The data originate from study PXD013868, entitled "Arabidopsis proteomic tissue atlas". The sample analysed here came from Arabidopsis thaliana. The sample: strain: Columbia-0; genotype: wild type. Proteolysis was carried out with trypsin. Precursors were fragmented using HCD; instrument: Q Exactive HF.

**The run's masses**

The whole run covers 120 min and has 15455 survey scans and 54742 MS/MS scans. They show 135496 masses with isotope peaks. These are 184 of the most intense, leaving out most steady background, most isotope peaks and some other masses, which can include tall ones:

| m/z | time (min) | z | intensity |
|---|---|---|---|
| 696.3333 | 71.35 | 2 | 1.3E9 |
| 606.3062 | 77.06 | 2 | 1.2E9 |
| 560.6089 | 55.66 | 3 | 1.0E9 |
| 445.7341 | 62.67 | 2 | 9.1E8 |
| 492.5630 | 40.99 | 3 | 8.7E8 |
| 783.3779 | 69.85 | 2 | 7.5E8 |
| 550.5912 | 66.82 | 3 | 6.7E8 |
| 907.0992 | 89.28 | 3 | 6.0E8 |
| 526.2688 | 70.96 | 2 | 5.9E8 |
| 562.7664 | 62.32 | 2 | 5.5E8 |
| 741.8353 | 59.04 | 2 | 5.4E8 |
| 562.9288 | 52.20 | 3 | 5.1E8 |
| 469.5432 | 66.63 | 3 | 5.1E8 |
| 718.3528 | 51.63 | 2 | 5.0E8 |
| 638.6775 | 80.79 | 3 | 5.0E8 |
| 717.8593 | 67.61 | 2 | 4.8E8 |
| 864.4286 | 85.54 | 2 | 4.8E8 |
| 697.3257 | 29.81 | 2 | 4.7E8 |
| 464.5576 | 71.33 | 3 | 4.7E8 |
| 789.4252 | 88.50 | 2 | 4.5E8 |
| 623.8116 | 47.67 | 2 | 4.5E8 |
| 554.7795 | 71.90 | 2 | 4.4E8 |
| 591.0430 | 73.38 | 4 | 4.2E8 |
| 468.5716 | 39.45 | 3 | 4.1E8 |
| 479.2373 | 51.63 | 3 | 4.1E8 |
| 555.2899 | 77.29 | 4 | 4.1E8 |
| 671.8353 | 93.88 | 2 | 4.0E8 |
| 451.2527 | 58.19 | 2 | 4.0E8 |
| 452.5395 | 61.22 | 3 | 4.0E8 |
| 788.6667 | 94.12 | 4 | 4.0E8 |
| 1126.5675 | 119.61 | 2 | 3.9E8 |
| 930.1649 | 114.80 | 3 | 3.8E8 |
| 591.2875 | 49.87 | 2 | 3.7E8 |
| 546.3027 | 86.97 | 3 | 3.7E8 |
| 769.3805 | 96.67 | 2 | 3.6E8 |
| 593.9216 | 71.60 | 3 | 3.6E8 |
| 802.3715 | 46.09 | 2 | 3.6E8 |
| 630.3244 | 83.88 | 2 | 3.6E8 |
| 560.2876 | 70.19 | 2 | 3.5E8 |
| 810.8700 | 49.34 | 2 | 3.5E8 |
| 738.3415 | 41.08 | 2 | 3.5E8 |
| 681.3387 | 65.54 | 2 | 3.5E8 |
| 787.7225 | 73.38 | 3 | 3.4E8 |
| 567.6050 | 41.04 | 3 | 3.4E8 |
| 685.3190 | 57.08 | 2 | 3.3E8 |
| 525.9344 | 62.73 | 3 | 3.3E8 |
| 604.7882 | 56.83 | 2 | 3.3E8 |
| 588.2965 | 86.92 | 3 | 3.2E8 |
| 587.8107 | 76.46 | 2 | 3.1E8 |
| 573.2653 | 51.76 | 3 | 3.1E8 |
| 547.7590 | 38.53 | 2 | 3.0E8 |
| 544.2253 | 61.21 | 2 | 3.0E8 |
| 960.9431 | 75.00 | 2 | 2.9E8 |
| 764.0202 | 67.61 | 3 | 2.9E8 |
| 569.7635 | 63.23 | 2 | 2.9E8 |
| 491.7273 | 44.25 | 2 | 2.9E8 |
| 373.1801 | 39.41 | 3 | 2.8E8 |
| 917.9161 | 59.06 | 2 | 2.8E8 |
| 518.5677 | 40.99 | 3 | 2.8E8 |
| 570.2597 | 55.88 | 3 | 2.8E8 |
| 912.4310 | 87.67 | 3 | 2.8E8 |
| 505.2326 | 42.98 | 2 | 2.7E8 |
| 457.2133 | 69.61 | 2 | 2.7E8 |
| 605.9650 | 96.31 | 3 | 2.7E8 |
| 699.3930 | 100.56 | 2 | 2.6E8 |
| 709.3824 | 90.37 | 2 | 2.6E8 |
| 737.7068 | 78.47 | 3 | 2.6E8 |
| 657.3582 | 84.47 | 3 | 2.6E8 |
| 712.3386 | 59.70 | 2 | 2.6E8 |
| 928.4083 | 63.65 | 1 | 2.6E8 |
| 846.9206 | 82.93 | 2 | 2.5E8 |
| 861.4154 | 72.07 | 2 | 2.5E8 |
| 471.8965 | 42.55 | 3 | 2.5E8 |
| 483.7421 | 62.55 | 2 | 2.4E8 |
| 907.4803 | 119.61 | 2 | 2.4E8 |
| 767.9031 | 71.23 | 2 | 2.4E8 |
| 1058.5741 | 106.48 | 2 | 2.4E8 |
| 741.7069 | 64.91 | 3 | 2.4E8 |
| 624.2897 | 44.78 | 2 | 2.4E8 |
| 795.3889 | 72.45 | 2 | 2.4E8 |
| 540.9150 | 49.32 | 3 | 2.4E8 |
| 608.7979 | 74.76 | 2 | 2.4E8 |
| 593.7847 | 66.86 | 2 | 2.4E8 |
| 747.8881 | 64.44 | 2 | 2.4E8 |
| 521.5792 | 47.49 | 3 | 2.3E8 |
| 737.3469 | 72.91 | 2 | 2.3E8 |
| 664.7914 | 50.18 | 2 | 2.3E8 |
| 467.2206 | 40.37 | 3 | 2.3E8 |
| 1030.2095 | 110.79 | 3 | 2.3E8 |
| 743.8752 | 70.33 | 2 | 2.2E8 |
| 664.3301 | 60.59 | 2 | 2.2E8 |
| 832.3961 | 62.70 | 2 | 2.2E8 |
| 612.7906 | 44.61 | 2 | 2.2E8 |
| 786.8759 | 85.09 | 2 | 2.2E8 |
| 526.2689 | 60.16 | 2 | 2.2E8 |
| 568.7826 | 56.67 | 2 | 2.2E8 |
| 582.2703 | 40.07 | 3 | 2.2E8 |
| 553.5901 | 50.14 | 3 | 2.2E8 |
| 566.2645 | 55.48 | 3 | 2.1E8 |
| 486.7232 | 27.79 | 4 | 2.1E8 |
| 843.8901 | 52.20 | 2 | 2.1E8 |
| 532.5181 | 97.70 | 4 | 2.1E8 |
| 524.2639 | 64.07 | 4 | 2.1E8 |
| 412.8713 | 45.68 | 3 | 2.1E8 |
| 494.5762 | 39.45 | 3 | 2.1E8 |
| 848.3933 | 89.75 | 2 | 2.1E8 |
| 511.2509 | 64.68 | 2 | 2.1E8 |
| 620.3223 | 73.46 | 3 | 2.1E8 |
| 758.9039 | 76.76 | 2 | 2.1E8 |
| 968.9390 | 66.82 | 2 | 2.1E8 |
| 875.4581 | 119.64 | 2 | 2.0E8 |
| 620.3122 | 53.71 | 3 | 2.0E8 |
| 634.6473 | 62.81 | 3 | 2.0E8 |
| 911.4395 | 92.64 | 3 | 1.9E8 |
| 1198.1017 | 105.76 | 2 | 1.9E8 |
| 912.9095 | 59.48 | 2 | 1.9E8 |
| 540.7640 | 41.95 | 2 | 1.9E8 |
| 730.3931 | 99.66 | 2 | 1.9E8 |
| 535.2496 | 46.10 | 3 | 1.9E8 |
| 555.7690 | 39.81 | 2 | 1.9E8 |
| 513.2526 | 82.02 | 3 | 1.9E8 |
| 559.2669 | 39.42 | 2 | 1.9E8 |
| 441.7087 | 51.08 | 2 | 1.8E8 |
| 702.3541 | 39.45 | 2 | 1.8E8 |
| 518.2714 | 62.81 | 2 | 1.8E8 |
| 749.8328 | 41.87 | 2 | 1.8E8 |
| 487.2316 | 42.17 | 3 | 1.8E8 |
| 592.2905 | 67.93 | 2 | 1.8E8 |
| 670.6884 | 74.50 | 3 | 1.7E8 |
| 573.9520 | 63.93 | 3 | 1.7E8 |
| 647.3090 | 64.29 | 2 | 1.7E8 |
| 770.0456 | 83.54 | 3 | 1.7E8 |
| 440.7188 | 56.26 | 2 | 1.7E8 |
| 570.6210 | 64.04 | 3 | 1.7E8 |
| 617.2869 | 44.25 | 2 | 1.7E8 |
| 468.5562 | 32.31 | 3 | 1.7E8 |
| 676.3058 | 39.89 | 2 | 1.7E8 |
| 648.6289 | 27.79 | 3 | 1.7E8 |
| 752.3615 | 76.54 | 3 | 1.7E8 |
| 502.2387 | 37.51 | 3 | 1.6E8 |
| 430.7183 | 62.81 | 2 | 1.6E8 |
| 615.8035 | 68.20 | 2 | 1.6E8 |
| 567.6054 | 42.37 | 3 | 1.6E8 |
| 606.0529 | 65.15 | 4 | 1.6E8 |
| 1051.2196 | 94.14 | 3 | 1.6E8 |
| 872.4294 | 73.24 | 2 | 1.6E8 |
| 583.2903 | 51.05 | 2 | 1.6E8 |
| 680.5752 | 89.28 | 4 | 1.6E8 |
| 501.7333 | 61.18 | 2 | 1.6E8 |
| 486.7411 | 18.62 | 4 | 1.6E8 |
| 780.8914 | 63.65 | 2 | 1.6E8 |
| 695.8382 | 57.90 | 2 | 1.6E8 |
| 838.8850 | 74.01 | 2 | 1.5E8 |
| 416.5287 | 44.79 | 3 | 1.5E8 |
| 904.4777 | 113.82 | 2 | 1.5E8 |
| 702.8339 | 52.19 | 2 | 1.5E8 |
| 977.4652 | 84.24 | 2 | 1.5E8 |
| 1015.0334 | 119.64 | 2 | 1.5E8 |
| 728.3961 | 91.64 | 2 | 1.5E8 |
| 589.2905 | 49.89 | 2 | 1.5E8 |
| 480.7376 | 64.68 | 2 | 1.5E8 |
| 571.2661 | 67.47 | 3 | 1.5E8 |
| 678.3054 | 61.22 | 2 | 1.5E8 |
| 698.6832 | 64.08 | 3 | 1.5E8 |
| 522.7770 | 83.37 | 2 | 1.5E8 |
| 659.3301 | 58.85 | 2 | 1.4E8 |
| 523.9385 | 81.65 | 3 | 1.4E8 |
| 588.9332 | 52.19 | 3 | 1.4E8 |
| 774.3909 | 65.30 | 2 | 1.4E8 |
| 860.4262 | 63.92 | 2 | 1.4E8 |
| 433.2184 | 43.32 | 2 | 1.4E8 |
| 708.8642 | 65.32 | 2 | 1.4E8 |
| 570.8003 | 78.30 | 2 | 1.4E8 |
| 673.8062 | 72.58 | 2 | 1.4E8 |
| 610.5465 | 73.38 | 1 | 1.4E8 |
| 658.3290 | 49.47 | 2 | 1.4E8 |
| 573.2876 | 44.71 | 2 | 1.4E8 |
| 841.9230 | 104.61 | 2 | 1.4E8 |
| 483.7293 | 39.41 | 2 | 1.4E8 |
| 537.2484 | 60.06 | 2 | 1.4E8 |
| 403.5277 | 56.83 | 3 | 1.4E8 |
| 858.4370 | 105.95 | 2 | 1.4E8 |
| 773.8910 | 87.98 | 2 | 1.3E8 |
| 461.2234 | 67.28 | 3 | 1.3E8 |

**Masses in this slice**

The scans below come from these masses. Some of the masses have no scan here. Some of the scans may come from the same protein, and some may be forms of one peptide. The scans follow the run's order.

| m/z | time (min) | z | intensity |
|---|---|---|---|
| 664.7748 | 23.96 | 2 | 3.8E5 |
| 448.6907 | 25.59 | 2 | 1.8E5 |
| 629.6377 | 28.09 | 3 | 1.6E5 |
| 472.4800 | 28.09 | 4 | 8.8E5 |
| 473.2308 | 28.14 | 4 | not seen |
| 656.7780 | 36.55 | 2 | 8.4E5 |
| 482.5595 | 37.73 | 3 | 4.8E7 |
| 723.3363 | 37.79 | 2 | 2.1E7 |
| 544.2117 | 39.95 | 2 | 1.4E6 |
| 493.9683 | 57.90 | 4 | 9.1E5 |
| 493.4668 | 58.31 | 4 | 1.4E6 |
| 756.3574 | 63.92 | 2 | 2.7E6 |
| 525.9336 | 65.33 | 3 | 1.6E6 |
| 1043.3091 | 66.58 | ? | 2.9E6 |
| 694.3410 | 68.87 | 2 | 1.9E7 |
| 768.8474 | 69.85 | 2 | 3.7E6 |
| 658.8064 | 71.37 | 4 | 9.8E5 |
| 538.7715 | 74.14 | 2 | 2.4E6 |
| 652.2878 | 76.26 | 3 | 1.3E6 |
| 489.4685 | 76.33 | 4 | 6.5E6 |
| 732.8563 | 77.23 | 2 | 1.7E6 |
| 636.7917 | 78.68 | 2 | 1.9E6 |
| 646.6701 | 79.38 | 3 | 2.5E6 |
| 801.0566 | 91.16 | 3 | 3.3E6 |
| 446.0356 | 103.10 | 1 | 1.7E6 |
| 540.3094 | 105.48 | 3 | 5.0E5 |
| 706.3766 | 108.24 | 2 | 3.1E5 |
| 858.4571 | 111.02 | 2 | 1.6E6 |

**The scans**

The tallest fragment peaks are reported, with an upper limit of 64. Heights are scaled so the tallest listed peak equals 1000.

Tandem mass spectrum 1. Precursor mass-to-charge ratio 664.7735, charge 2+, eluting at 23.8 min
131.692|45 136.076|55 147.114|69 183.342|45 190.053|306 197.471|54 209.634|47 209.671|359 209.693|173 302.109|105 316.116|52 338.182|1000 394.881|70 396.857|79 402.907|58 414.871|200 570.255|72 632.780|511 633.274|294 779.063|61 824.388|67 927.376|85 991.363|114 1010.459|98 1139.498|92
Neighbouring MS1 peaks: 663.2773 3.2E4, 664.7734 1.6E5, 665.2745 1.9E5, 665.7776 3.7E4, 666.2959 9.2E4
What each peak is: y2 = 338.182 | y6 = 824.388 | y8 = 1010.459 | y9 = 1139.498 | y9(2+) = 570.255 | b1 = 190.053 | b8 = 991.363 | int(EGE) = 316.116 | imm Y = 136.076
Assignment: [Acetyl]-M[Oxidation]EGEEKNDYR
Match probability: 0.90
Protein: hypothetical protein (At3g13940, A0A7G2EPU5)

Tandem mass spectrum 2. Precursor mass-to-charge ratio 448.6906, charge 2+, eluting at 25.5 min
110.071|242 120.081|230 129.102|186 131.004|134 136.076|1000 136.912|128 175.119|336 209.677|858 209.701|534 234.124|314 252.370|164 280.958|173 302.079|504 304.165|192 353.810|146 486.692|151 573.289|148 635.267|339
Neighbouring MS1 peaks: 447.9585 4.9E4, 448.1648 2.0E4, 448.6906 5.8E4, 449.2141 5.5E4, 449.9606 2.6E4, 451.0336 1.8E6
What each peak is: y1 = 175.119 | y2 = 304.165 | y5 = 635.267 | a2 = 234.124 | imm F = 120.081
Assignment: NFSEDER
Match probability: 0.60
Protein: Eukaryotic translation initiation factor-like protein (At1g11480, A0A178WA04), if the peptide is right

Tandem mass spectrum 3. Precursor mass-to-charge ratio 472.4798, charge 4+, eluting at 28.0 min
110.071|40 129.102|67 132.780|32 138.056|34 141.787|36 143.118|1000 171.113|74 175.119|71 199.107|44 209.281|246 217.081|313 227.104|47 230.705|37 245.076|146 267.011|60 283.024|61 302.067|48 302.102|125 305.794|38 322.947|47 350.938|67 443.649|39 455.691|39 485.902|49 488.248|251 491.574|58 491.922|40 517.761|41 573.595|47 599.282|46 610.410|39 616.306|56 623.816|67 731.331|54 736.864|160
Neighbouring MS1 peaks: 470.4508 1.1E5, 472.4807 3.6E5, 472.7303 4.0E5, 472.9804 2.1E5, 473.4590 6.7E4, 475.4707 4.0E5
What each peak is: y1 = 175.119 | y4 = 488.248 | y5 = 616.306 | y6 = 731.331 | y10(2+) = 623.816 | y12(2+) = 736.864 | y12(3+) = 491.574 | b2 = 171.113 | y5-17 = 599.282 | a2 = 143.118 | int(PT) = 199.107 | int(TD) = 217.081 | int(EP) = 227.104 | int(DE) = 245.076 | imm H = 110.071
Assignment: GIDEPEHHKLDQPTDR
Match probability: 0.90
Protein: Eukaryotic translation initiation factor-like protein (At1g11480, A0A178WA04)

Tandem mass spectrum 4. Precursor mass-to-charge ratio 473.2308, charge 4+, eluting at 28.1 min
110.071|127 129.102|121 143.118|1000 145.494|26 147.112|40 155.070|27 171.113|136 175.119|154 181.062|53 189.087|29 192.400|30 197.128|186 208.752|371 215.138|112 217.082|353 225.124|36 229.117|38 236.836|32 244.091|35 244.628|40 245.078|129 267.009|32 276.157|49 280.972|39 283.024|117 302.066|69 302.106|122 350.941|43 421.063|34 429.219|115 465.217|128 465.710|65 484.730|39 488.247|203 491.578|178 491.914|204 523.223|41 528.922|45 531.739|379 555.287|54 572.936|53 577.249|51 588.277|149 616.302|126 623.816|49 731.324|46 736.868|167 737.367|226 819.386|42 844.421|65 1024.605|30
What each peak is: y1 = 175.119 | y4 = 488.247 | y4(2+) = 244.628 | y5 = 616.302 | y6 = 731.324 | y7 = 844.421 | y9(2+) = 555.287 | y10(2+) = 623.816 | y12(2+) = 736.868 | y12(3+) = 491.578 | y14(3+) = 572.936 | b2 = 171.113 | a2 = 143.118 | imm H = 110.071 | y12(3+) isotope = 491.914 | y12(2+) isotope = 737.367
Assignment: GIDEPEHHKLDQPTDR as its M+3 isotope
Match probability: 0.99
Protein: Eukaryotic translation initiation factor-like protein (At1g11480, A0A178WA04)

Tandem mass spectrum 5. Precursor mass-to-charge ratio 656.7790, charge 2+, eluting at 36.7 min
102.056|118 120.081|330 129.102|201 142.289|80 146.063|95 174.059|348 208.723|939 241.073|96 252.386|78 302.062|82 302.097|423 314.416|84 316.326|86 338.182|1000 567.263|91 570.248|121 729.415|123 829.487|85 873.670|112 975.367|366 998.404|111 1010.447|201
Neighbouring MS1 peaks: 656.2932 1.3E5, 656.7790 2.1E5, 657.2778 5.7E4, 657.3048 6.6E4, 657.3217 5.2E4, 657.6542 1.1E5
Relative to scan 1, the neutral mass is about 15.99 Da lighter. Shared peaks include that scan's y2, y8 and y9(2+). Shifted by that mass: that scan's b1 to 174.059, b8 to 975.367.
What each peak is: y2 = 338.182 | y4 = 567.263 | y8 = 1010.447 | y9(2+) = 570.248 | b1 = 174.059 | b8 = 975.367 | a1 = 146.063 | imm E = 102.056
Assignment: [Acetyl]-MEGEEKNDYR
Match probability: 0.90
Protein: hypothetical protein (At3g13940, A0A7G2EPU5)

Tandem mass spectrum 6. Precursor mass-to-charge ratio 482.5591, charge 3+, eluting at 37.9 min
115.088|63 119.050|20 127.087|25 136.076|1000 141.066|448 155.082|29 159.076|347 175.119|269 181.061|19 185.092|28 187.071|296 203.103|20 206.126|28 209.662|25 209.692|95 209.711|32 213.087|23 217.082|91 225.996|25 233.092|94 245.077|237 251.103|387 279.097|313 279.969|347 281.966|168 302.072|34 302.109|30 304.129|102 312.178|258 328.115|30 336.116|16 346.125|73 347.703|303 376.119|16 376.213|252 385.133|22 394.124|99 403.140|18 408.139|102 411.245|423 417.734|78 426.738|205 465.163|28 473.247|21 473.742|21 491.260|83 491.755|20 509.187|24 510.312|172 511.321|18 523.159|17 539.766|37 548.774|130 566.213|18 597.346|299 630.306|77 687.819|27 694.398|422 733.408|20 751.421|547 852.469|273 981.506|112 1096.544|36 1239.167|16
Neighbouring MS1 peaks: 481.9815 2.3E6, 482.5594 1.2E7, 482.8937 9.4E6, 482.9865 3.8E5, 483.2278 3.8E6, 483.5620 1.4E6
What each peak is: y1 = 175.119 | y2 = 312.178 | y3 = 411.245 | y3(2+) = 206.126 | y4 = 510.312 | y5 = 597.346 | y6 = 694.398 | y6(2+) = 347.703 | y7 = 751.421 | y7(2+) = 376.213 | y8 = 852.469 | y8(2+) = 426.738 | y9 = 981.506 | y9(2+) = 491.260 | y10 = 1096.544 | y10(2+) = 548.774 | y11(2+) = 630.306 | y12(2+) = 687.819 | b2 = 187.071 | b4 = 465.163 | y7-18 = 733.408 | y8-18(2+) = 417.734 | y10-18(2+) = 539.766 | a2 = 159.076 | int(GP-28) = 127.087 | int(GP) = 155.082 | int(PS) = 185.092 | int(DE-28) = 217.082 | int(DE) = 245.077 | int(DY-28) = 251.103 | int(DY) = 279.097 | int(DET-18) = 328.115 | int(DET) = 346.125 | int(DYD) = 394.124 | int(YDE) = 408.139 | int(YDET) = 509.187 | imm Y = 136.076
Assignment: ADYDETGPSVVHR
Match probability: 0.99
Protein: Actin-related protein 7 (ARP7, Q8L4Y5)

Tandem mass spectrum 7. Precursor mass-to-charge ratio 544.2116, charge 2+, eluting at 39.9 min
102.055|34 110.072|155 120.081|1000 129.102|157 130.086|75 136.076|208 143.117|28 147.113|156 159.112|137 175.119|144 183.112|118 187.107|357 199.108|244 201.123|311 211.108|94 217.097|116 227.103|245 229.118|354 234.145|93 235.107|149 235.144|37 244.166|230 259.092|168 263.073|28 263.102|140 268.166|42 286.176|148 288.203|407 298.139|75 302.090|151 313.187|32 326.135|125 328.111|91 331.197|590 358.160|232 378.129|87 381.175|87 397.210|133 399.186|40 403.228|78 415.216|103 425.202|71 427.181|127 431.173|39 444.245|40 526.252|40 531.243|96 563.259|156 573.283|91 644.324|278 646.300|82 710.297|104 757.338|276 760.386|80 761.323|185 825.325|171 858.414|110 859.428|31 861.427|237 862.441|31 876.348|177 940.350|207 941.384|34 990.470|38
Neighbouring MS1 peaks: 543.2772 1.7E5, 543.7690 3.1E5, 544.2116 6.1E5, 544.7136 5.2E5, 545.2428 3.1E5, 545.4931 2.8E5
What each peak is: y1 = 175.119 | y2 = 288.203 | y3 = 403.228 | y4 = 563.259 | y5 = 710.297 | y6 = 825.325 | y7 = 940.350 | b2 = 263.102 | b3 = 378.129 | y5-64 = 646.300 | y6-64 = 761.323 | y7-64 = 876.348 | a2 = 235.107 | imm F = 120.081
Assignment: FDDM[Oxidation]C[Carbamidomethyl]DLR
Match probability: 0.99
Protein: Uncharacterized protein F12P21.4 (F12P21.4, Q9C756)

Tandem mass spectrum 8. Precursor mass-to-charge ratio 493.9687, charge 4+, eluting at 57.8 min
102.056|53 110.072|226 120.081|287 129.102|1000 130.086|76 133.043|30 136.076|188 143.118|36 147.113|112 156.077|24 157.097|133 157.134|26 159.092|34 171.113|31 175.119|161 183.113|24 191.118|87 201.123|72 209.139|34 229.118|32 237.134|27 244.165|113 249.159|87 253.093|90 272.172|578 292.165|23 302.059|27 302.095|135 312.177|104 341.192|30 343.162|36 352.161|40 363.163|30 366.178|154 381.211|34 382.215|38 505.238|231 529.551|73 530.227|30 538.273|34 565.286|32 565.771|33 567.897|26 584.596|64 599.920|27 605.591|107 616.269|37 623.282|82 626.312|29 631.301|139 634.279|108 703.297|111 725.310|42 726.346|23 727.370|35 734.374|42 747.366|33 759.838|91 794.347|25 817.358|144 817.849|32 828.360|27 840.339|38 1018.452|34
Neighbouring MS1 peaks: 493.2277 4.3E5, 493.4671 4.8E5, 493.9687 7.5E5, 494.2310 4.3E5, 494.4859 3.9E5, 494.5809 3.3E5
What each peak is: y1 = 147.113 | y3 = 341.192 | y5 = 565.286 | y6 = 725.310 | y6(2+) = 363.163 | y7 = 840.339 | y13(3+) = 529.551 | y14(3+) = 567.897 | y15(3+) = 605.591 | b2 = 157.097 | y1-17 = 130.086 | a2 = 129.102 | int(DHV) = 352.161 | int(LDH) = 366.178 | imm E = 102.056 | imm H = 110.072 | imm F = 120.081 | imm C(cam) = 133.043
Assignment: GVLDHVSEM[Oxidation]FDC[Carbamidomethyl]SHGHK as its M+2 isotope
Match probability: 0.90
Protein: Heavy metal-associated isoprenylated plant protein 26 (HIPP26, Q9SZN7)

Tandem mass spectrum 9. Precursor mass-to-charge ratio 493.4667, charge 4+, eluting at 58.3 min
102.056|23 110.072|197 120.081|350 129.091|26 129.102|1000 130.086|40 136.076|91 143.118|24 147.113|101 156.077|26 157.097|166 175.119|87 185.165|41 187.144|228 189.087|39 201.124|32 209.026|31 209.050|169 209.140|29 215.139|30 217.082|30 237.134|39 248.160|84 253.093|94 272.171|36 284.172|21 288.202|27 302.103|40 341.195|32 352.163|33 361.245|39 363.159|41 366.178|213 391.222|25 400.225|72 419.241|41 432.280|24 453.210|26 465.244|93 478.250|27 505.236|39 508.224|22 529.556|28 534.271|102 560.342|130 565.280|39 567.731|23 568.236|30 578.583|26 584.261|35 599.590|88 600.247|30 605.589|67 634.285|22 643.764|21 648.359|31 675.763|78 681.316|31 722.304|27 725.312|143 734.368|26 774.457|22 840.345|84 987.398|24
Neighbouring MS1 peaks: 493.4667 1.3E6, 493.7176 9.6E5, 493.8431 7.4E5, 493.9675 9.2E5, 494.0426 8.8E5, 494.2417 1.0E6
What each peak is: y1 = 147.113 | y2 = 284.172 | y3 = 341.195 | y4 = 478.250 | y5 = 565.280 | y6 = 725.312 | y6(2+) = 363.159 | y7 = 840.345 | y8 = 987.398 | y9(2+) = 567.731 | y11(2+) = 675.763 | y13(3+) = 529.556 | y15(3+) = 605.589 | b2 = 157.097 | y1-17 = 130.086 | y11-64(2+) = 643.764 | a2 = 129.102 | int(SE-28) = 189.087 | int(HV-28) = 209.140 | int(SE) = 217.082 | int(HV) = 237.134 | int(DH) = 253.093 | int(DHV) = 352.163 | int(LDH) = 366.178 | int(HVSE) = 453.210 | int(VLDH) = 465.244 | imm E = 102.056 | imm H = 110.072 | imm F = 120.081 | y9(2+) isotope = 568.236
Assignment: GVLDHVSEM[Oxidation]FDC[Carbamidomethyl]SHGHK
Match probability: 0.99
Protein: Heavy metal-associated isoprenylated plant protein 26 (HIPP26, Q9SZN7)

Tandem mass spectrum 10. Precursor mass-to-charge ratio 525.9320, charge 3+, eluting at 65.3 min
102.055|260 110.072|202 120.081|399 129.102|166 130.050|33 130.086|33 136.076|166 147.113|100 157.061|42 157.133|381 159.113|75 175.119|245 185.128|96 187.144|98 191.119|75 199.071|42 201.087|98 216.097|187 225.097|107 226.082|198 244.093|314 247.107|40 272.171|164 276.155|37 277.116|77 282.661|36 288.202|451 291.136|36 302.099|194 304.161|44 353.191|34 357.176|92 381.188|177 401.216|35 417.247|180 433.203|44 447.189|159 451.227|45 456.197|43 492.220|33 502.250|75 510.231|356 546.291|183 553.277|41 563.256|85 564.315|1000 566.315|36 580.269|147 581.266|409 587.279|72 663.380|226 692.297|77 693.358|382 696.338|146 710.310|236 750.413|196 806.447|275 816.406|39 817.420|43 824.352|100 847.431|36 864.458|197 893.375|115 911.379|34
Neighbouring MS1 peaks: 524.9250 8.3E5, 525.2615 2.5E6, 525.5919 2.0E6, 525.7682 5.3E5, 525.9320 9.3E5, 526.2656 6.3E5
What each peak is: y1 = 175.119 | y2 = 288.202 | y3 = 417.247 | y4 = 564.315 | y4(2+) = 282.661 | y5 = 663.380 | y6 = 750.413 | y7 = 864.458 | b2 = 225.097 | b4 = 381.188 | b5 = 510.231 | b6 = 581.266 | b6(2+) = 291.136 | b7 = 710.310 | b8 = 824.352 | b9 = 911.379 | b9(2+) = 456.197 | y7-17 = 847.431 | b5-18 = 492.220 | b6-18 = 563.256 | b7-18 = 692.297 | b9-18 = 893.375 | b9-18(2+) = 447.189 | a4 = 353.191 | int(EA) = 201.087 | int(EN-28) = 216.097 | int(EN-18) = 226.082 | int(EN) = 244.093 | int(FE) = 277.116 | int(GVEA) = 357.176 | imm E = 102.055 | imm H = 110.072 | imm F = 120.081
Assignment: HSGVEAENSVFELR as its M+2 isotope
Match probability: 0.90
Protein: Uncharacterized protein F12P21.4 (F12P21.4, Q9C756)

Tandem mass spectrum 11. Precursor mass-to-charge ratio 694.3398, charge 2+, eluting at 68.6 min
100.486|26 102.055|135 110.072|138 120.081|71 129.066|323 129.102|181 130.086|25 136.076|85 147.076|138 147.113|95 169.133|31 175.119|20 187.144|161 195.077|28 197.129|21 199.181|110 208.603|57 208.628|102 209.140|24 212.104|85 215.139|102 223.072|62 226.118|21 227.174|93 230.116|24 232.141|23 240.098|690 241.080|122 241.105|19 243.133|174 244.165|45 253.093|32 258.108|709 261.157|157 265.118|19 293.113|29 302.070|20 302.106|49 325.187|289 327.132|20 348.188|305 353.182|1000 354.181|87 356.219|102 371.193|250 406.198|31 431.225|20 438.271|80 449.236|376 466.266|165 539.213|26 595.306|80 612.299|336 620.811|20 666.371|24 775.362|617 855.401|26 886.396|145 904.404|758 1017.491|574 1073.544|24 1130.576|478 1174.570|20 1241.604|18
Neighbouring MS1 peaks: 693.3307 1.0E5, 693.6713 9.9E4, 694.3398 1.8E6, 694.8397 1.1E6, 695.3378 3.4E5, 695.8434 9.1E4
What each peak is: y1 = 147.113 | y2 = 261.157 | y3 = 348.188 | y4 = 449.236 | y5 = 612.299 | y6 = 775.362 | y7 = 904.404 | y8 = 1017.491 | y9 = 1130.576 | b2 = 258.108 | b3 = 371.193 | y1-18 = 129.102 | y1-17 = 130.086 | y4-18 = 431.225 | y7-18 = 886.396 | y10-17 = 1241.604 | y10-18(2+) = 620.811 | b2-18 = 240.098 | b2-17 = 241.080 | b3-18 = 353.182 | b4-18 = 466.266 | b5-18 = 595.306 | a1 = 102.055 | a2 = 230.116 | int(LL-28) = 199.181 | int(LE-28) = 215.139 | int(LL) = 227.174 | int(LE) = 243.133 | int(YT) = 265.118 | int(EY) = 293.113 | int(YY) = 327.132 | int(LLE) = 356.219 | int(LEY) = 406.198 | imm Y = 136.076
Assignment: EQLLEYYTSNK
Match probability: 0.99
Protein: Ubiquitin carboxyl-terminal hydrolase 3 (UBP3, O24454)

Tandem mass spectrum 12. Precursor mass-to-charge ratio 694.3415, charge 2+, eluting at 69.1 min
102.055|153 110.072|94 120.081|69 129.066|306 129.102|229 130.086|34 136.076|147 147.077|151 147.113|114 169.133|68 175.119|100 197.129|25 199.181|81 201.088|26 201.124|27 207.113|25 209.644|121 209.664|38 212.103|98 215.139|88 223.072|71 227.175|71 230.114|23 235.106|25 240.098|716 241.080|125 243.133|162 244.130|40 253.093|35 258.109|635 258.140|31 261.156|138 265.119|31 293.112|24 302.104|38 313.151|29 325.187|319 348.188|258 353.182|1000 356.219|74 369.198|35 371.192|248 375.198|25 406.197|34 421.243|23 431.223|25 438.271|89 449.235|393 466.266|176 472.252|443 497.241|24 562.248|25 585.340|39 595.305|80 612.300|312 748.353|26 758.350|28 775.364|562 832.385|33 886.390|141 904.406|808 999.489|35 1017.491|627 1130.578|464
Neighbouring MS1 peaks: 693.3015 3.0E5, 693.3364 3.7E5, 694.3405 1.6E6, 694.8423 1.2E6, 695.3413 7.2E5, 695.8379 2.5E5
The same precursor as scan 11. Shared peaks include that scan's y2, y3, y4, y5, y6, y7, y8 and y9.
What each peak is: y1 = 147.113 | y2 = 261.156 | y3 = 348.188 | y4 = 449.235 | y5 = 612.300 | y6 = 775.364 | y7 = 904.406 | y8 = 1017.491 | y9 = 1130.578 | b2 = 258.109 | b3 = 371.192 | y1-18 = 129.102 | y1-17 = 130.086 | y2-17 = 244.130 | y4-18 = 431.223 | y7-18 = 886.390 | b2-18 = 240.098 | b2-17 = 241.080 | b3-18 = 353.182 | b4-18 = 466.266 | b5-18 = 595.305 | a1 = 102.055 | a2 = 230.114 | int(LL-28) = 199.181 | int(LE-28) = 215.139 | int(LL) = 227.175 | int(LE) = 243.133 | int(YT) = 265.119 | int(EY) = 293.112 | int(LLE) = 356.219 | int(LEY) = 406.197 | imm Y = 136.076
Assignment: EQLLEYYTSNK
Match probability: 0.99
Protein: Ubiquitin carboxyl-terminal hydrolase 3 (UBP3, O24454)

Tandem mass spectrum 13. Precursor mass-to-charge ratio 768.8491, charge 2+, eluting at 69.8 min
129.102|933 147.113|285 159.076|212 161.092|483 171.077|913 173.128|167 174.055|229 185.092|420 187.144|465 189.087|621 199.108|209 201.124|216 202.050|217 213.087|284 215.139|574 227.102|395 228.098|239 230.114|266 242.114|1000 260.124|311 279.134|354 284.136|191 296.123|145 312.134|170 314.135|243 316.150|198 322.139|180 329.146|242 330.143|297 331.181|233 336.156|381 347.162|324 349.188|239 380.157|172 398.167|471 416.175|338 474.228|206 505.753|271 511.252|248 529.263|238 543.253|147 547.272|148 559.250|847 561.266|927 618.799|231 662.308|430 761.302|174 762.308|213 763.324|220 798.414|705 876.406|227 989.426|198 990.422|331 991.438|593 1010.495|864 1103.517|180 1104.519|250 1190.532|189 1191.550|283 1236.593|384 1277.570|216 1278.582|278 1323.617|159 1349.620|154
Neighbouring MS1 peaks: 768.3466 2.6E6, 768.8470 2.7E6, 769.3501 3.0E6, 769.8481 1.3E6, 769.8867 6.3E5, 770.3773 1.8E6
What each peak is: -
Assignment: unknown

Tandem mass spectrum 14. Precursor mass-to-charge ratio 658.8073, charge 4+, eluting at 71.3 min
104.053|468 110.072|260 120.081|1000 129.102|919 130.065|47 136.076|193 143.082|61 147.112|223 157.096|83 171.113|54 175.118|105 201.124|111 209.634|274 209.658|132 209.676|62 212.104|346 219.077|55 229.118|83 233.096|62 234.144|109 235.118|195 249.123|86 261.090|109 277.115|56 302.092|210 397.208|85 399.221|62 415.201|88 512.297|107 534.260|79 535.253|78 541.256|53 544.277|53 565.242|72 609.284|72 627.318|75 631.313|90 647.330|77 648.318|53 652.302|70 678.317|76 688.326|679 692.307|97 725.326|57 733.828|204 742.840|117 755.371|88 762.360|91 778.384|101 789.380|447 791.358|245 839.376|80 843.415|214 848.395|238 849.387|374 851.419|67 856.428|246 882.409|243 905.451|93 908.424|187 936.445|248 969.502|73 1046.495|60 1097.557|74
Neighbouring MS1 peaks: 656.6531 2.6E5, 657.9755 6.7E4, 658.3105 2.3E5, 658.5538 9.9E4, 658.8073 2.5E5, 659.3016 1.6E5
What each peak is: y1 = 147.112 | y2 = 234.144 | y3 = 397.208 | y4 = 544.277 | y5 = 631.313 | y6 = 688.326 | y7 = 789.380 | y8 = 936.445 | b2 = 235.118 | b6 = 565.242 | b7 = 678.317 | b9 = 882.409 | b13(2+) = 692.307 | b14(2+) = 742.840 | b15(2+) = 791.358 | b16(2+) = 848.395 | y1-18 = 129.102 | b14-18(2+) = 733.828 | b16-18(2+) = 839.376 | int(GI) = 171.113 | int(PN) = 212.104 | int(FT) = 249.123 | imm H = 110.072 | imm F = 120.081 | imm Y = 136.076
Assignment: HPEGSGIGFKEEDTPNFTGSFYSK as its M+1 isotope
Match probability: 0.99
Protein: Trifunctional UDP-glucose 4,6-dehydratase/UDP-4-keto-6-deoxy-D-glucose 3,5-epimerase/UDP-4-keto-L-rhamnose-reductase RHM1 (RHM1, Q9SYM5)

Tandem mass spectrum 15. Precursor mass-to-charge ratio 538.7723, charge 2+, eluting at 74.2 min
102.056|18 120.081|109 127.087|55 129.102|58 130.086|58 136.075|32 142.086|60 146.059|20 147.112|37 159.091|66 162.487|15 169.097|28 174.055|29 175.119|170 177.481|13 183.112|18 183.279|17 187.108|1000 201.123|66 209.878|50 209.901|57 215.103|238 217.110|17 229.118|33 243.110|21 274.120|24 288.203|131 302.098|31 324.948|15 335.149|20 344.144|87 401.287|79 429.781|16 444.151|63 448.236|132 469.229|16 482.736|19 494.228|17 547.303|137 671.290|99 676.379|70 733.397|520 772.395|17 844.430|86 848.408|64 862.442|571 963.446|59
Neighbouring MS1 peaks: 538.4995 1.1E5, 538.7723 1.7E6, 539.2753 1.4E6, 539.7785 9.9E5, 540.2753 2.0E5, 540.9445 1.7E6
What each peak is: y1 = 175.119 | y2 = 288.203 | y3 = 401.287 | y5 = 676.379 | y6 = 733.397 | y7 = 862.442 | b2 = 215.103 | b3 = 344.144 | y7-18 = 844.430 | a2 = 187.108 | int(DEG) = 302.098 | imm E = 102.056
Assignment: VDEGM[Oxidation]QLLR
Match probability: 0.85
Protein: Pentatricopeptide repeat-containing protein At1g64100 (At1g64100, Q9SH60)

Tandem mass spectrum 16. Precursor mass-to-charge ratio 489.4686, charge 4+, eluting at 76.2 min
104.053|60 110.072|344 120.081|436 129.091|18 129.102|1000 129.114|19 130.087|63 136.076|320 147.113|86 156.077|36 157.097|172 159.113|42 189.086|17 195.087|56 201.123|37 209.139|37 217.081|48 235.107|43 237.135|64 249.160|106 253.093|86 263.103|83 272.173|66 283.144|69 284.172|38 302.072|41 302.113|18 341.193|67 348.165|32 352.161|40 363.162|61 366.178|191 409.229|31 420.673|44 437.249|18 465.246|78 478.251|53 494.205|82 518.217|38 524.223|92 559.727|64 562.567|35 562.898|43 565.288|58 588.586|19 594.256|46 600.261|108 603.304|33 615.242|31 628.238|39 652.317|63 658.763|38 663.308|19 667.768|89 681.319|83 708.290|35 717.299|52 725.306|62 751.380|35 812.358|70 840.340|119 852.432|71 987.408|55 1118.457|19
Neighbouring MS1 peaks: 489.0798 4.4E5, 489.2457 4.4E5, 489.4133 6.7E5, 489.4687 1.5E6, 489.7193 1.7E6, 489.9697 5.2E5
Relative to scan 9, the neutral mass is about 15.99 Da lighter. Recurring here: scan 9's y2, y3, y4, y5, y6, y6(2+), y7 and y8. Moved by the same mass, divided by the ion's charge: that scan's y9(2+) to 559.727, y11(2+) to 667.768, y13(3+) to 524.223, y15(3+) to 600.261.
What each peak is: y1 = 147.113 | y2 = 284.172 | y3 = 341.193 | y4 = 478.251 | y5 = 565.288 | y5(2+) = 283.144 | y6 = 725.306 | y6(2+) = 363.162 | y7 = 840.340 | y7(2+) = 420.673 | y8 = 987.408 | y8(2+) = 494.205 | y9 = 1118.457 | y9(2+) = 559.727 | y11(2+) = 667.768 | y12(2+) = 717.299 | y13(3+) = 524.223 | y14(3+) = 562.567 | y15(3+) = 600.261 | b2 = 157.097 | y1-17 = 130.087 | y6-17 = 708.290 | y10-18(2+) = 615.242 | y11-18(2+) = 658.763 | a2 = 129.102 | int(SE-28) = 189.086 | int(HG) = 195.087 | int(HV-28) = 209.139 | int(SE) = 217.081 | int(FD-28) = 235.107 | int(HV) = 237.135 | int(DH) = 253.093 | int(FD) = 263.103 | int(DHV) = 352.161 | int(LDH) = 366.178 | int(VLDH) = 465.246 | imm M = 104.053 | imm H = 110.072 | imm F = 120.081 | y14(3+) isotope = 562.898
Assignment: GVLDHVSEMFDC[Carbamidomethyl]SHGHK
Match probability: 0.99
Protein: Heavy metal-associated isoprenylated plant protein 26 (HIPP26, Q9SZN7)

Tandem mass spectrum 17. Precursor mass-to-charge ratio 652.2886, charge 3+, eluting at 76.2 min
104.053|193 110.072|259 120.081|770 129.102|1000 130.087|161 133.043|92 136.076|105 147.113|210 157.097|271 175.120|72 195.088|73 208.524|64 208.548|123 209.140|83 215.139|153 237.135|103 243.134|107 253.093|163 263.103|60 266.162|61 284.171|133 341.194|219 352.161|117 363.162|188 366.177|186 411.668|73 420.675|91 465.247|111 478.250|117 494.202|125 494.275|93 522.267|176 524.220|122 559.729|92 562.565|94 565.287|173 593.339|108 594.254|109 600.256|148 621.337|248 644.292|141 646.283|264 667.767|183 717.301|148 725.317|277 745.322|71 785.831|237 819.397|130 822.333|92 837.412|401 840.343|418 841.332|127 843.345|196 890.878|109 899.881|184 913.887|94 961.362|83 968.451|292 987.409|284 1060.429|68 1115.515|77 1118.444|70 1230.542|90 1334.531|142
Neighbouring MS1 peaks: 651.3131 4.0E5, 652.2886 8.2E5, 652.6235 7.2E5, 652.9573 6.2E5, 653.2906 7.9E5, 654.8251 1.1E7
Same neutral mass as scan 16, at another charge and at about the same time. Recurring here: scan 16's y7(2+), y8, y9, y9(2+), y11(2+), y12(2+), y14(3+) and y15(3+).
What each peak is: y1 = 147.113 | y2 = 284.171 | y3 = 341.194 | y4 = 478.250 | y5 = 565.287 | y6 = 725.317 | y6(2+) = 363.162 | y7 = 840.343 | y7(2+) = 420.675 | y8 = 987.409 | y9 = 1118.444 | y9(2+) = 559.729 | y11 = 1334.531 | y11(2+) = 667.767 | y12(2+) = 717.301 | y13(2+) = 785.831 | y14(2+) = 843.345 | y14(3+) = 562.565 | y15(2+) = 899.881 | y15(3+) = 600.256 | b2 = 157.097 | b5 = 522.267 | b6 = 621.337 | b8 = 837.412 | b9 = 968.451 | b10 = 1115.515 | b11 = 1230.542 | y1-17 = 130.087 | y2-18 = 266.162 | y7-18 = 822.333 | y7-18(2+) = 411.668 | y15-18(2+) = 890.878 | b8-18 = 819.397 | a2 = 129.102 | a5 = 494.275 | a6 = 593.339 | precursor-18(3+) = 646.283 | int(HG) = 195.088 | int(HV-28) = 209.140 | int(HV) = 237.135 | int(DH) = 253.093 | int(FD) = 263.103 | int(DHV) = 352.161 | int(LDH) = 366.177 | int(VLDH) = 465.247 | imm M = 104.053 | imm H = 110.072 | imm F = 120.081 | imm C(cam) = 133.043
Assignment: GVLDHVSEMFDC[Carbamidomethyl]SHGHK
Match probability: 0.99
Protein: Heavy metal-associated isoprenylated plant protein 26 (HIPP26, Q9SZN7)

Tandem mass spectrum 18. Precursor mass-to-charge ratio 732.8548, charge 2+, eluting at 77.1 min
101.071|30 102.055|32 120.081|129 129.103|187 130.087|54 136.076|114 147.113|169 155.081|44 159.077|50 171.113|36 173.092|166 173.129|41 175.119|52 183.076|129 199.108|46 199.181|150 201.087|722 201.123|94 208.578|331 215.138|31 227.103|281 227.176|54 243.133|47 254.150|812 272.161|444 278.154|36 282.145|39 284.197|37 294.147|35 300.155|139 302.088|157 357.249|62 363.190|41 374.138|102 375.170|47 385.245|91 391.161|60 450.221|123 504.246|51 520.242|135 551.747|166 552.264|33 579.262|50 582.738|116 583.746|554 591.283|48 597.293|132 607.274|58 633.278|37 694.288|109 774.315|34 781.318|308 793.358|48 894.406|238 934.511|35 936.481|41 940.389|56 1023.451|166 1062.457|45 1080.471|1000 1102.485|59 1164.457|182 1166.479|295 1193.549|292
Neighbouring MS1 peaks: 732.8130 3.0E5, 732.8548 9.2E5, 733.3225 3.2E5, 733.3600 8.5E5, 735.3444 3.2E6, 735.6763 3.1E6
What each peak is: y1 = 147.113 | y3 = 363.190 | y4 = 450.221 | y5 = 579.262 | y6 = 694.288 | y7 = 781.318 | y7(2+) = 391.161 | y8 = 894.406 | y9 = 1023.451 | y10 = 1080.471 | y11 = 1193.549 | b2 = 159.077 | b3 = 272.161 | b4 = 385.245 | y1-18 = 129.103 | y1-17 = 130.087 | y10-18 = 1062.457 | b3-18 = 254.150 | a4 = 357.249 | int(LG) = 171.113 | int(SL-28) = 173.129 | int(LL-28) = 199.181 | int(SL) = 201.123 | int(EL-28) = 215.138 | int(LL) = 227.176 | int(EL) = 243.133 | int(LLG) = 284.197 | imm E = 102.055
Assignment: ASLLGELSDESSEK
Match probability: 0.99
Protein: Putative 1-phosphatidylinositol-3-phosphate 5-kinase FAB1D (FAB1D, Q9XID0)
Further peaks fit a co-eluting peptide: EAVPEM[Oxidation]WSPEM[Oxidation]K (2+), giving b2 = 201.087 | y2 = 294.147 | b3 = 300.155 | y4 = 520.242 | y5 = 607.274 | y6 = 793.358 | y7 = 940.389 | y9 = 1166.479

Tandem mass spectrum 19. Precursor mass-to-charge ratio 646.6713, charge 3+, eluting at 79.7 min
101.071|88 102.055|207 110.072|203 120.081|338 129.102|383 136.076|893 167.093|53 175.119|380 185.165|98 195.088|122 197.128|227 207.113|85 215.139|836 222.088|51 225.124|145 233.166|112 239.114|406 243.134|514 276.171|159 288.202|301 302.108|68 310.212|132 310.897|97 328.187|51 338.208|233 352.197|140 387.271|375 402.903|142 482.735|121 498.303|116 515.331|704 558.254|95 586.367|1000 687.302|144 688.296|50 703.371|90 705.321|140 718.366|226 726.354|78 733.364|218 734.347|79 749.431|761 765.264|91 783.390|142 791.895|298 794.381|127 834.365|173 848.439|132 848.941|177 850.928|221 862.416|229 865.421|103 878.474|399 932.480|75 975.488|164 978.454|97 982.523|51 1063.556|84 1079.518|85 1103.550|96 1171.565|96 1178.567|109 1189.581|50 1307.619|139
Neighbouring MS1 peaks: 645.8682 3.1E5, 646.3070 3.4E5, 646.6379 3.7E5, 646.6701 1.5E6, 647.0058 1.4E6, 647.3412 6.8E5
What each peak is: y1 = 175.119 | y2 = 288.202 | y3 = 387.271 | y4 = 515.331 | y5 = 586.367 | y6 = 749.431 | y7 = 878.474 | y9 = 1063.556 | y10 = 1178.567 | y11 = 1307.619 | y12(2+) = 718.366 | y13(2+) = 791.895 | y14(2+) = 848.439 | b2 = 243.134 | b8 = 932.480 | b10 = 1189.581 | y4-17 = 498.303 | y13-17(2+) = 783.390 | b2-18 = 225.124 | b3-18 = 338.208 | b10-18 = 1171.565 | a1 = 102.055 | a2 = 215.139 | int(FK) = 276.171 | imm Q = 101.071 | imm F = 120.081 | imm Y = 136.076 | y14(2+) isotope = 848.941
Assignment: ELIFKEDGQEYAQVLR
Match probability: 0.99
Protein: Eukaryotic translation initiation factor 4C (MXH1.2, F4K1D3)
Further peaks fit a co-eluting peptide: THLAEFHQIEGLIC[Carbamidomethyl]DR (3+), giving b2 = 239.114 | b3 = 352.197 | y6 = 733.364 | y8 = 975.488 | y9 = 1103.550

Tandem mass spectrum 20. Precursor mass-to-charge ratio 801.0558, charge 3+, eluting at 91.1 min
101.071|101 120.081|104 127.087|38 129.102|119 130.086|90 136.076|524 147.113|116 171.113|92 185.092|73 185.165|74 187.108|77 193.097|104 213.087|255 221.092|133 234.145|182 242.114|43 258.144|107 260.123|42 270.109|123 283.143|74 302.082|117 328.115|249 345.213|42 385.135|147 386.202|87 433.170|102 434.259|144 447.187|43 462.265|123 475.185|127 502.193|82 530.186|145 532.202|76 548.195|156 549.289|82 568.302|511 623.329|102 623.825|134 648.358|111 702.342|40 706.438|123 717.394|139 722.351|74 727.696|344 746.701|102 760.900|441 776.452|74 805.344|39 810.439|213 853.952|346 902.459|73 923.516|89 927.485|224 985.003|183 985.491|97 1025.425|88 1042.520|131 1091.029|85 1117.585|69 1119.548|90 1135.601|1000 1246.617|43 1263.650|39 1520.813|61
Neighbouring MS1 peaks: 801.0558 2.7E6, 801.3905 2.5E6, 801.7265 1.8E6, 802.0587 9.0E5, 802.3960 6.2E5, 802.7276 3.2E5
What each peak is: y1 = 147.113 | y2 = 234.145 | y4 = 434.259 | y5 = 549.289 | y6 = 648.358 | y7 = 776.452 | y8 = 923.516 | y8(2+) = 462.265 | y10 = 1135.601 | y10(2+) = 568.302 | y11 = 1263.650 | y13(2+) = 717.394 | y14 = 1520.813 | y14(2+) = 760.900 | y15(2+) = 810.439 | y16(2+) = 853.952 | y17(2+) = 927.485 | y18(2+) = 985.003 | y19(2+) = 1042.520 | y20(2+) = 1091.029 | y20(3+) = 727.696 | y21(2+) = 1119.548 | y21(3+) = 746.701 | b2 = 221.092 | b4 = 433.170 | b5 = 548.195 | b10 = 1025.425 | y1-18 = 129.102 | y1-17 = 130.086 | y10-18 = 1117.585 | y11-17 = 1246.617 | y11-18(2+) = 623.329 | y11-17(2+) = 623.825 | b5-18 = 530.186 | a2 = 193.097 | int(GL) = 171.113 | int(PD-28) = 185.092 | int(SV) = 187.108 | int(PD) = 213.087 | int(SGL) = 258.144 | int(GPD) = 270.109 | int(PDD) = 328.115 | int(GPDD) = 385.135 | int(SGLQ) = 386.202 | int(PDDF) = 475.185 | int(PDFKVD) = 702.342 | imm Q = 101.071 | imm F = 120.081 | imm Y = 136.076
Assignment: YGPDDFSVSGLQPDFKVDSLSK
Match probability: 0.99
Protein: Haloacid dehalogenase-like hydrolase domain-containing protein At2g33255 (At2g33255, Q8RYE9)

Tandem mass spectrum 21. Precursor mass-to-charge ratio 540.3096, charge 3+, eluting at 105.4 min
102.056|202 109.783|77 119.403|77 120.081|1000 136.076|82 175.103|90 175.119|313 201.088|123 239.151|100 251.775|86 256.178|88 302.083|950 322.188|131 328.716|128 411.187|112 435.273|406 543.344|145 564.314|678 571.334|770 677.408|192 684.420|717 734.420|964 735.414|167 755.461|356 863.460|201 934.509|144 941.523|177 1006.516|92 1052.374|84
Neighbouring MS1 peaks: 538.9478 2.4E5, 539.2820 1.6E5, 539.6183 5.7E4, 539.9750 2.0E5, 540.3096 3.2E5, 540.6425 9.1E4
What each peak is: y1 = 175.119 | y2 = 322.188 | y3 = 435.273 | y4 = 564.314 | y5 = 677.408 | y6 = 734.420 | y7 = 863.460 | y8 = 934.509 | b2 = 256.178 | b5 = 571.334 | b6 = 684.420 | b7 = 755.461 | b9 = 941.523 | b2-17 = 239.151 | b2-17(2+) = 120.081 | a5 = 543.344 | int(AE) = 201.088 | imm E = 102.056
Assignment: VRPAFLAEGLELFR as its M+1 isotope
Match probability: 0.99
Protein: Uncharacterized protein F12P21.4 (F12P21.4, Q9C756)

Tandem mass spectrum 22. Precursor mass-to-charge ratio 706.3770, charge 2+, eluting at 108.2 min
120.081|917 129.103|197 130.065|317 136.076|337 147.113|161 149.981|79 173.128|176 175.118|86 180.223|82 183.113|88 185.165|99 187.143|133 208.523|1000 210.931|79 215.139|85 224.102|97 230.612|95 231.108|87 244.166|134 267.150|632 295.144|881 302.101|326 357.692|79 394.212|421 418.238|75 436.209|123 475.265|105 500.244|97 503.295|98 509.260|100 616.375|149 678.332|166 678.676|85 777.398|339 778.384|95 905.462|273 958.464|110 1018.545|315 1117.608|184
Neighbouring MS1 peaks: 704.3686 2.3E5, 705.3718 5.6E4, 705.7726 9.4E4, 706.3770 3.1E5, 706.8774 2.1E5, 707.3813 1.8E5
What each peak is: y1 = 147.113 | y6 = 678.332 | y7 = 777.398 | y8 = 905.462 | y9 = 1018.545 | y10 = 1117.608 | b2 = 295.144 | b3 = 394.212 | y1-18 = 129.103 | a2 = 267.150 | imm F = 120.081
Assignment: FFVLQVLESDSK
Match probability: 0.99
Protein: Poly [ADP-ribose] polymerase 2 (PARP2, Q11207)

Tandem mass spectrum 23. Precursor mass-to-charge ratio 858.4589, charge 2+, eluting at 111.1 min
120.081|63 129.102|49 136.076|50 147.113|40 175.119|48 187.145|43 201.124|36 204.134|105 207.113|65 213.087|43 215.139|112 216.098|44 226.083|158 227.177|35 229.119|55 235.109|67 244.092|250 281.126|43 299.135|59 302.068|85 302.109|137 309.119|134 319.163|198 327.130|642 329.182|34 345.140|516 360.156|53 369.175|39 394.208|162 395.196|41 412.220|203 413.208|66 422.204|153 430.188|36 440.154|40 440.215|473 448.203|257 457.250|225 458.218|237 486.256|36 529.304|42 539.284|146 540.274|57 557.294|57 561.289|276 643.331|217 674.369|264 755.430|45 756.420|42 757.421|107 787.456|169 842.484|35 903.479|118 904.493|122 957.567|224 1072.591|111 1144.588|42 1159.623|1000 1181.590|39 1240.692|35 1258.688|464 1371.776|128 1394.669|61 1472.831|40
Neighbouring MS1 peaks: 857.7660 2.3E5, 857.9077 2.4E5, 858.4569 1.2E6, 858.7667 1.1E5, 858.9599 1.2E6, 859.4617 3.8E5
What each peak is: y1 = 147.113 | y2 = 204.134 | y3 = 319.163 | y4 = 448.203 | y5 = 561.289 | y6 = 674.369 | y7 = 787.456 | y9 = 957.567 | y10 = 1072.591 | y11 = 1159.623 | y12 = 1258.688 | y13 = 1371.776 | y14 = 1472.831 | b2 = 244.092 | b3 = 345.140 | b4 = 458.218 | b5 = 557.294 | y1-18 = 129.102 | y4-18 = 430.188 | y12-18 = 1240.692 | b2-18 = 226.083 | b3-18 = 327.130 | b4-18 = 440.215 | b5-18 = 539.284 | b5-17 = 540.274 | a2 = 216.098 | int(TL-28) = 187.145 | int(TL) = 215.139 | int(II) = 227.177 | int(NTL) = 329.182
Assignment: ENTLVSDGIILLEDGK
Match probability: 0.99
Protein: hypothetical protein (AT9943_LOCUS10427, A0A7G2EK30)

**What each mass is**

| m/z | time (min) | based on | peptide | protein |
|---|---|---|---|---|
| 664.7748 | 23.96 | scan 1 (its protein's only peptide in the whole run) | [Acetyl]-M[Oxidation]EGEEKNDYR | hypothetical protein (A0A7G2EPU5) (rests on one peptide) |
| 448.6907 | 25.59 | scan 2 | NFSEDER (uncertain) | Eukaryotic translation initiation factor-like protein (A0A178WA04), if the peptide is right |
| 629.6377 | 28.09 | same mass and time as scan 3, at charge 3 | GIDEPEHHKLDQPTDR | Eukaryotic translation initiation factor-like protein (A0A178WA04) |
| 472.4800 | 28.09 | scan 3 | GIDEPEHHKLDQPTDR | Eukaryotic translation initiation factor-like protein (A0A178WA04) |
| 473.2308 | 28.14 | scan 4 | GIDEPEHHKLDQPTDR as its M+3 isotope | Eukaryotic translation initiation factor-like protein (A0A178WA04) |
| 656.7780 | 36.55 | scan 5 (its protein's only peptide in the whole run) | [Acetyl]-MEGEEKNDYR | hypothetical protein (A0A7G2EPU5) (rests on one peptide) |
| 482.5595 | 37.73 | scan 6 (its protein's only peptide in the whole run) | ADYDETGPSVVHR | ARP7 (rests on one peptide) |
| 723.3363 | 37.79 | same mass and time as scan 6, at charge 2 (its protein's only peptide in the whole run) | ADYDETGPSVVHR | ARP7 (rests on one peptide) |
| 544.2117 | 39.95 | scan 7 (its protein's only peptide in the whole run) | FDDM[Oxidation]C[Carbamidomethyl]DLR | F12P21.4 (rests on one peptide) |
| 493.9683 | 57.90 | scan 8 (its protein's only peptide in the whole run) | GVLDHVSEM[Oxidation]FDC[Carbamidomethyl]SHGHK as its M+2 isotope | HIPP26 (rests on one peptide) |
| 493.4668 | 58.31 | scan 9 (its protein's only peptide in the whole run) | GVLDHVSEM[Oxidation]FDC[Carbamidomethyl]SHGHK | HIPP26 (rests on one peptide) |
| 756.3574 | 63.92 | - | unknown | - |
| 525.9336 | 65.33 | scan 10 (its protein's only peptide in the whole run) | HSGVEAENSVFELR as its M+2 isotope | F12P21.4 (rests on one peptide) |
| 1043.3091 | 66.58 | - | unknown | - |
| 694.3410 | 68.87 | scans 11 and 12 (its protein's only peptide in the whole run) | EQLLEYYTSNK | UBP3 (rests on one peptide) |
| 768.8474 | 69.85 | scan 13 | unknown | - |
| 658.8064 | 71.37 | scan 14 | HPEGSGIGFKEEDTPNFTGSFYSK as its M+1 isotope | RHM1 |
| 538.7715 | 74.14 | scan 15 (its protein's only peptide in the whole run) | VDEGM[Oxidation]QLLR | At1g64100 (rests on one peptide) |
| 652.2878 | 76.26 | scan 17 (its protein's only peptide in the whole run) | GVLDHVSEMFDC[Carbamidomethyl]SHGHK | HIPP26 (rests on one peptide) |
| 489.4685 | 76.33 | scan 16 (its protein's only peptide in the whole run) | GVLDHVSEMFDC[Carbamidomethyl]SHGHK | HIPP26 (rests on one peptide) |
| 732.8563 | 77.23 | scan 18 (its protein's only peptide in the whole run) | ASLLGELSDESSEK | FAB1D (rests on one peptide) |
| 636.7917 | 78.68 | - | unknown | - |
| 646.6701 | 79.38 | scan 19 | ELIFKEDGQEYAQVLR | MXH1.2 |
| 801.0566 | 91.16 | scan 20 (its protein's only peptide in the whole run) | YGPDDFSVSGLQPDFKVDSLSK | At2g33255 (rests on one peptide) |
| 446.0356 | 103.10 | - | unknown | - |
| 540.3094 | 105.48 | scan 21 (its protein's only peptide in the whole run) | VRPAFLAEGLELFR as its M+1 isotope | F12P21.4 (rests on one peptide) |
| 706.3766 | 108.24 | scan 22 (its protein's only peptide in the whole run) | FFVLQVLESDSK | PARP2 (rests on one peptide) |
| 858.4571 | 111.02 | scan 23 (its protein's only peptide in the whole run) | ENTLVSDGIILLEDGK | hypothetical protein (A0A7G2EK30) (rests on one peptide) |

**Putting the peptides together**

- Scans 7, 10 and 21: 3 peptides of Uncharacterized protein F12P21.4 (F12P21.4, Q9C756). These scans cover residues 7-14, 535-548 and 641-654 of its 873 residues.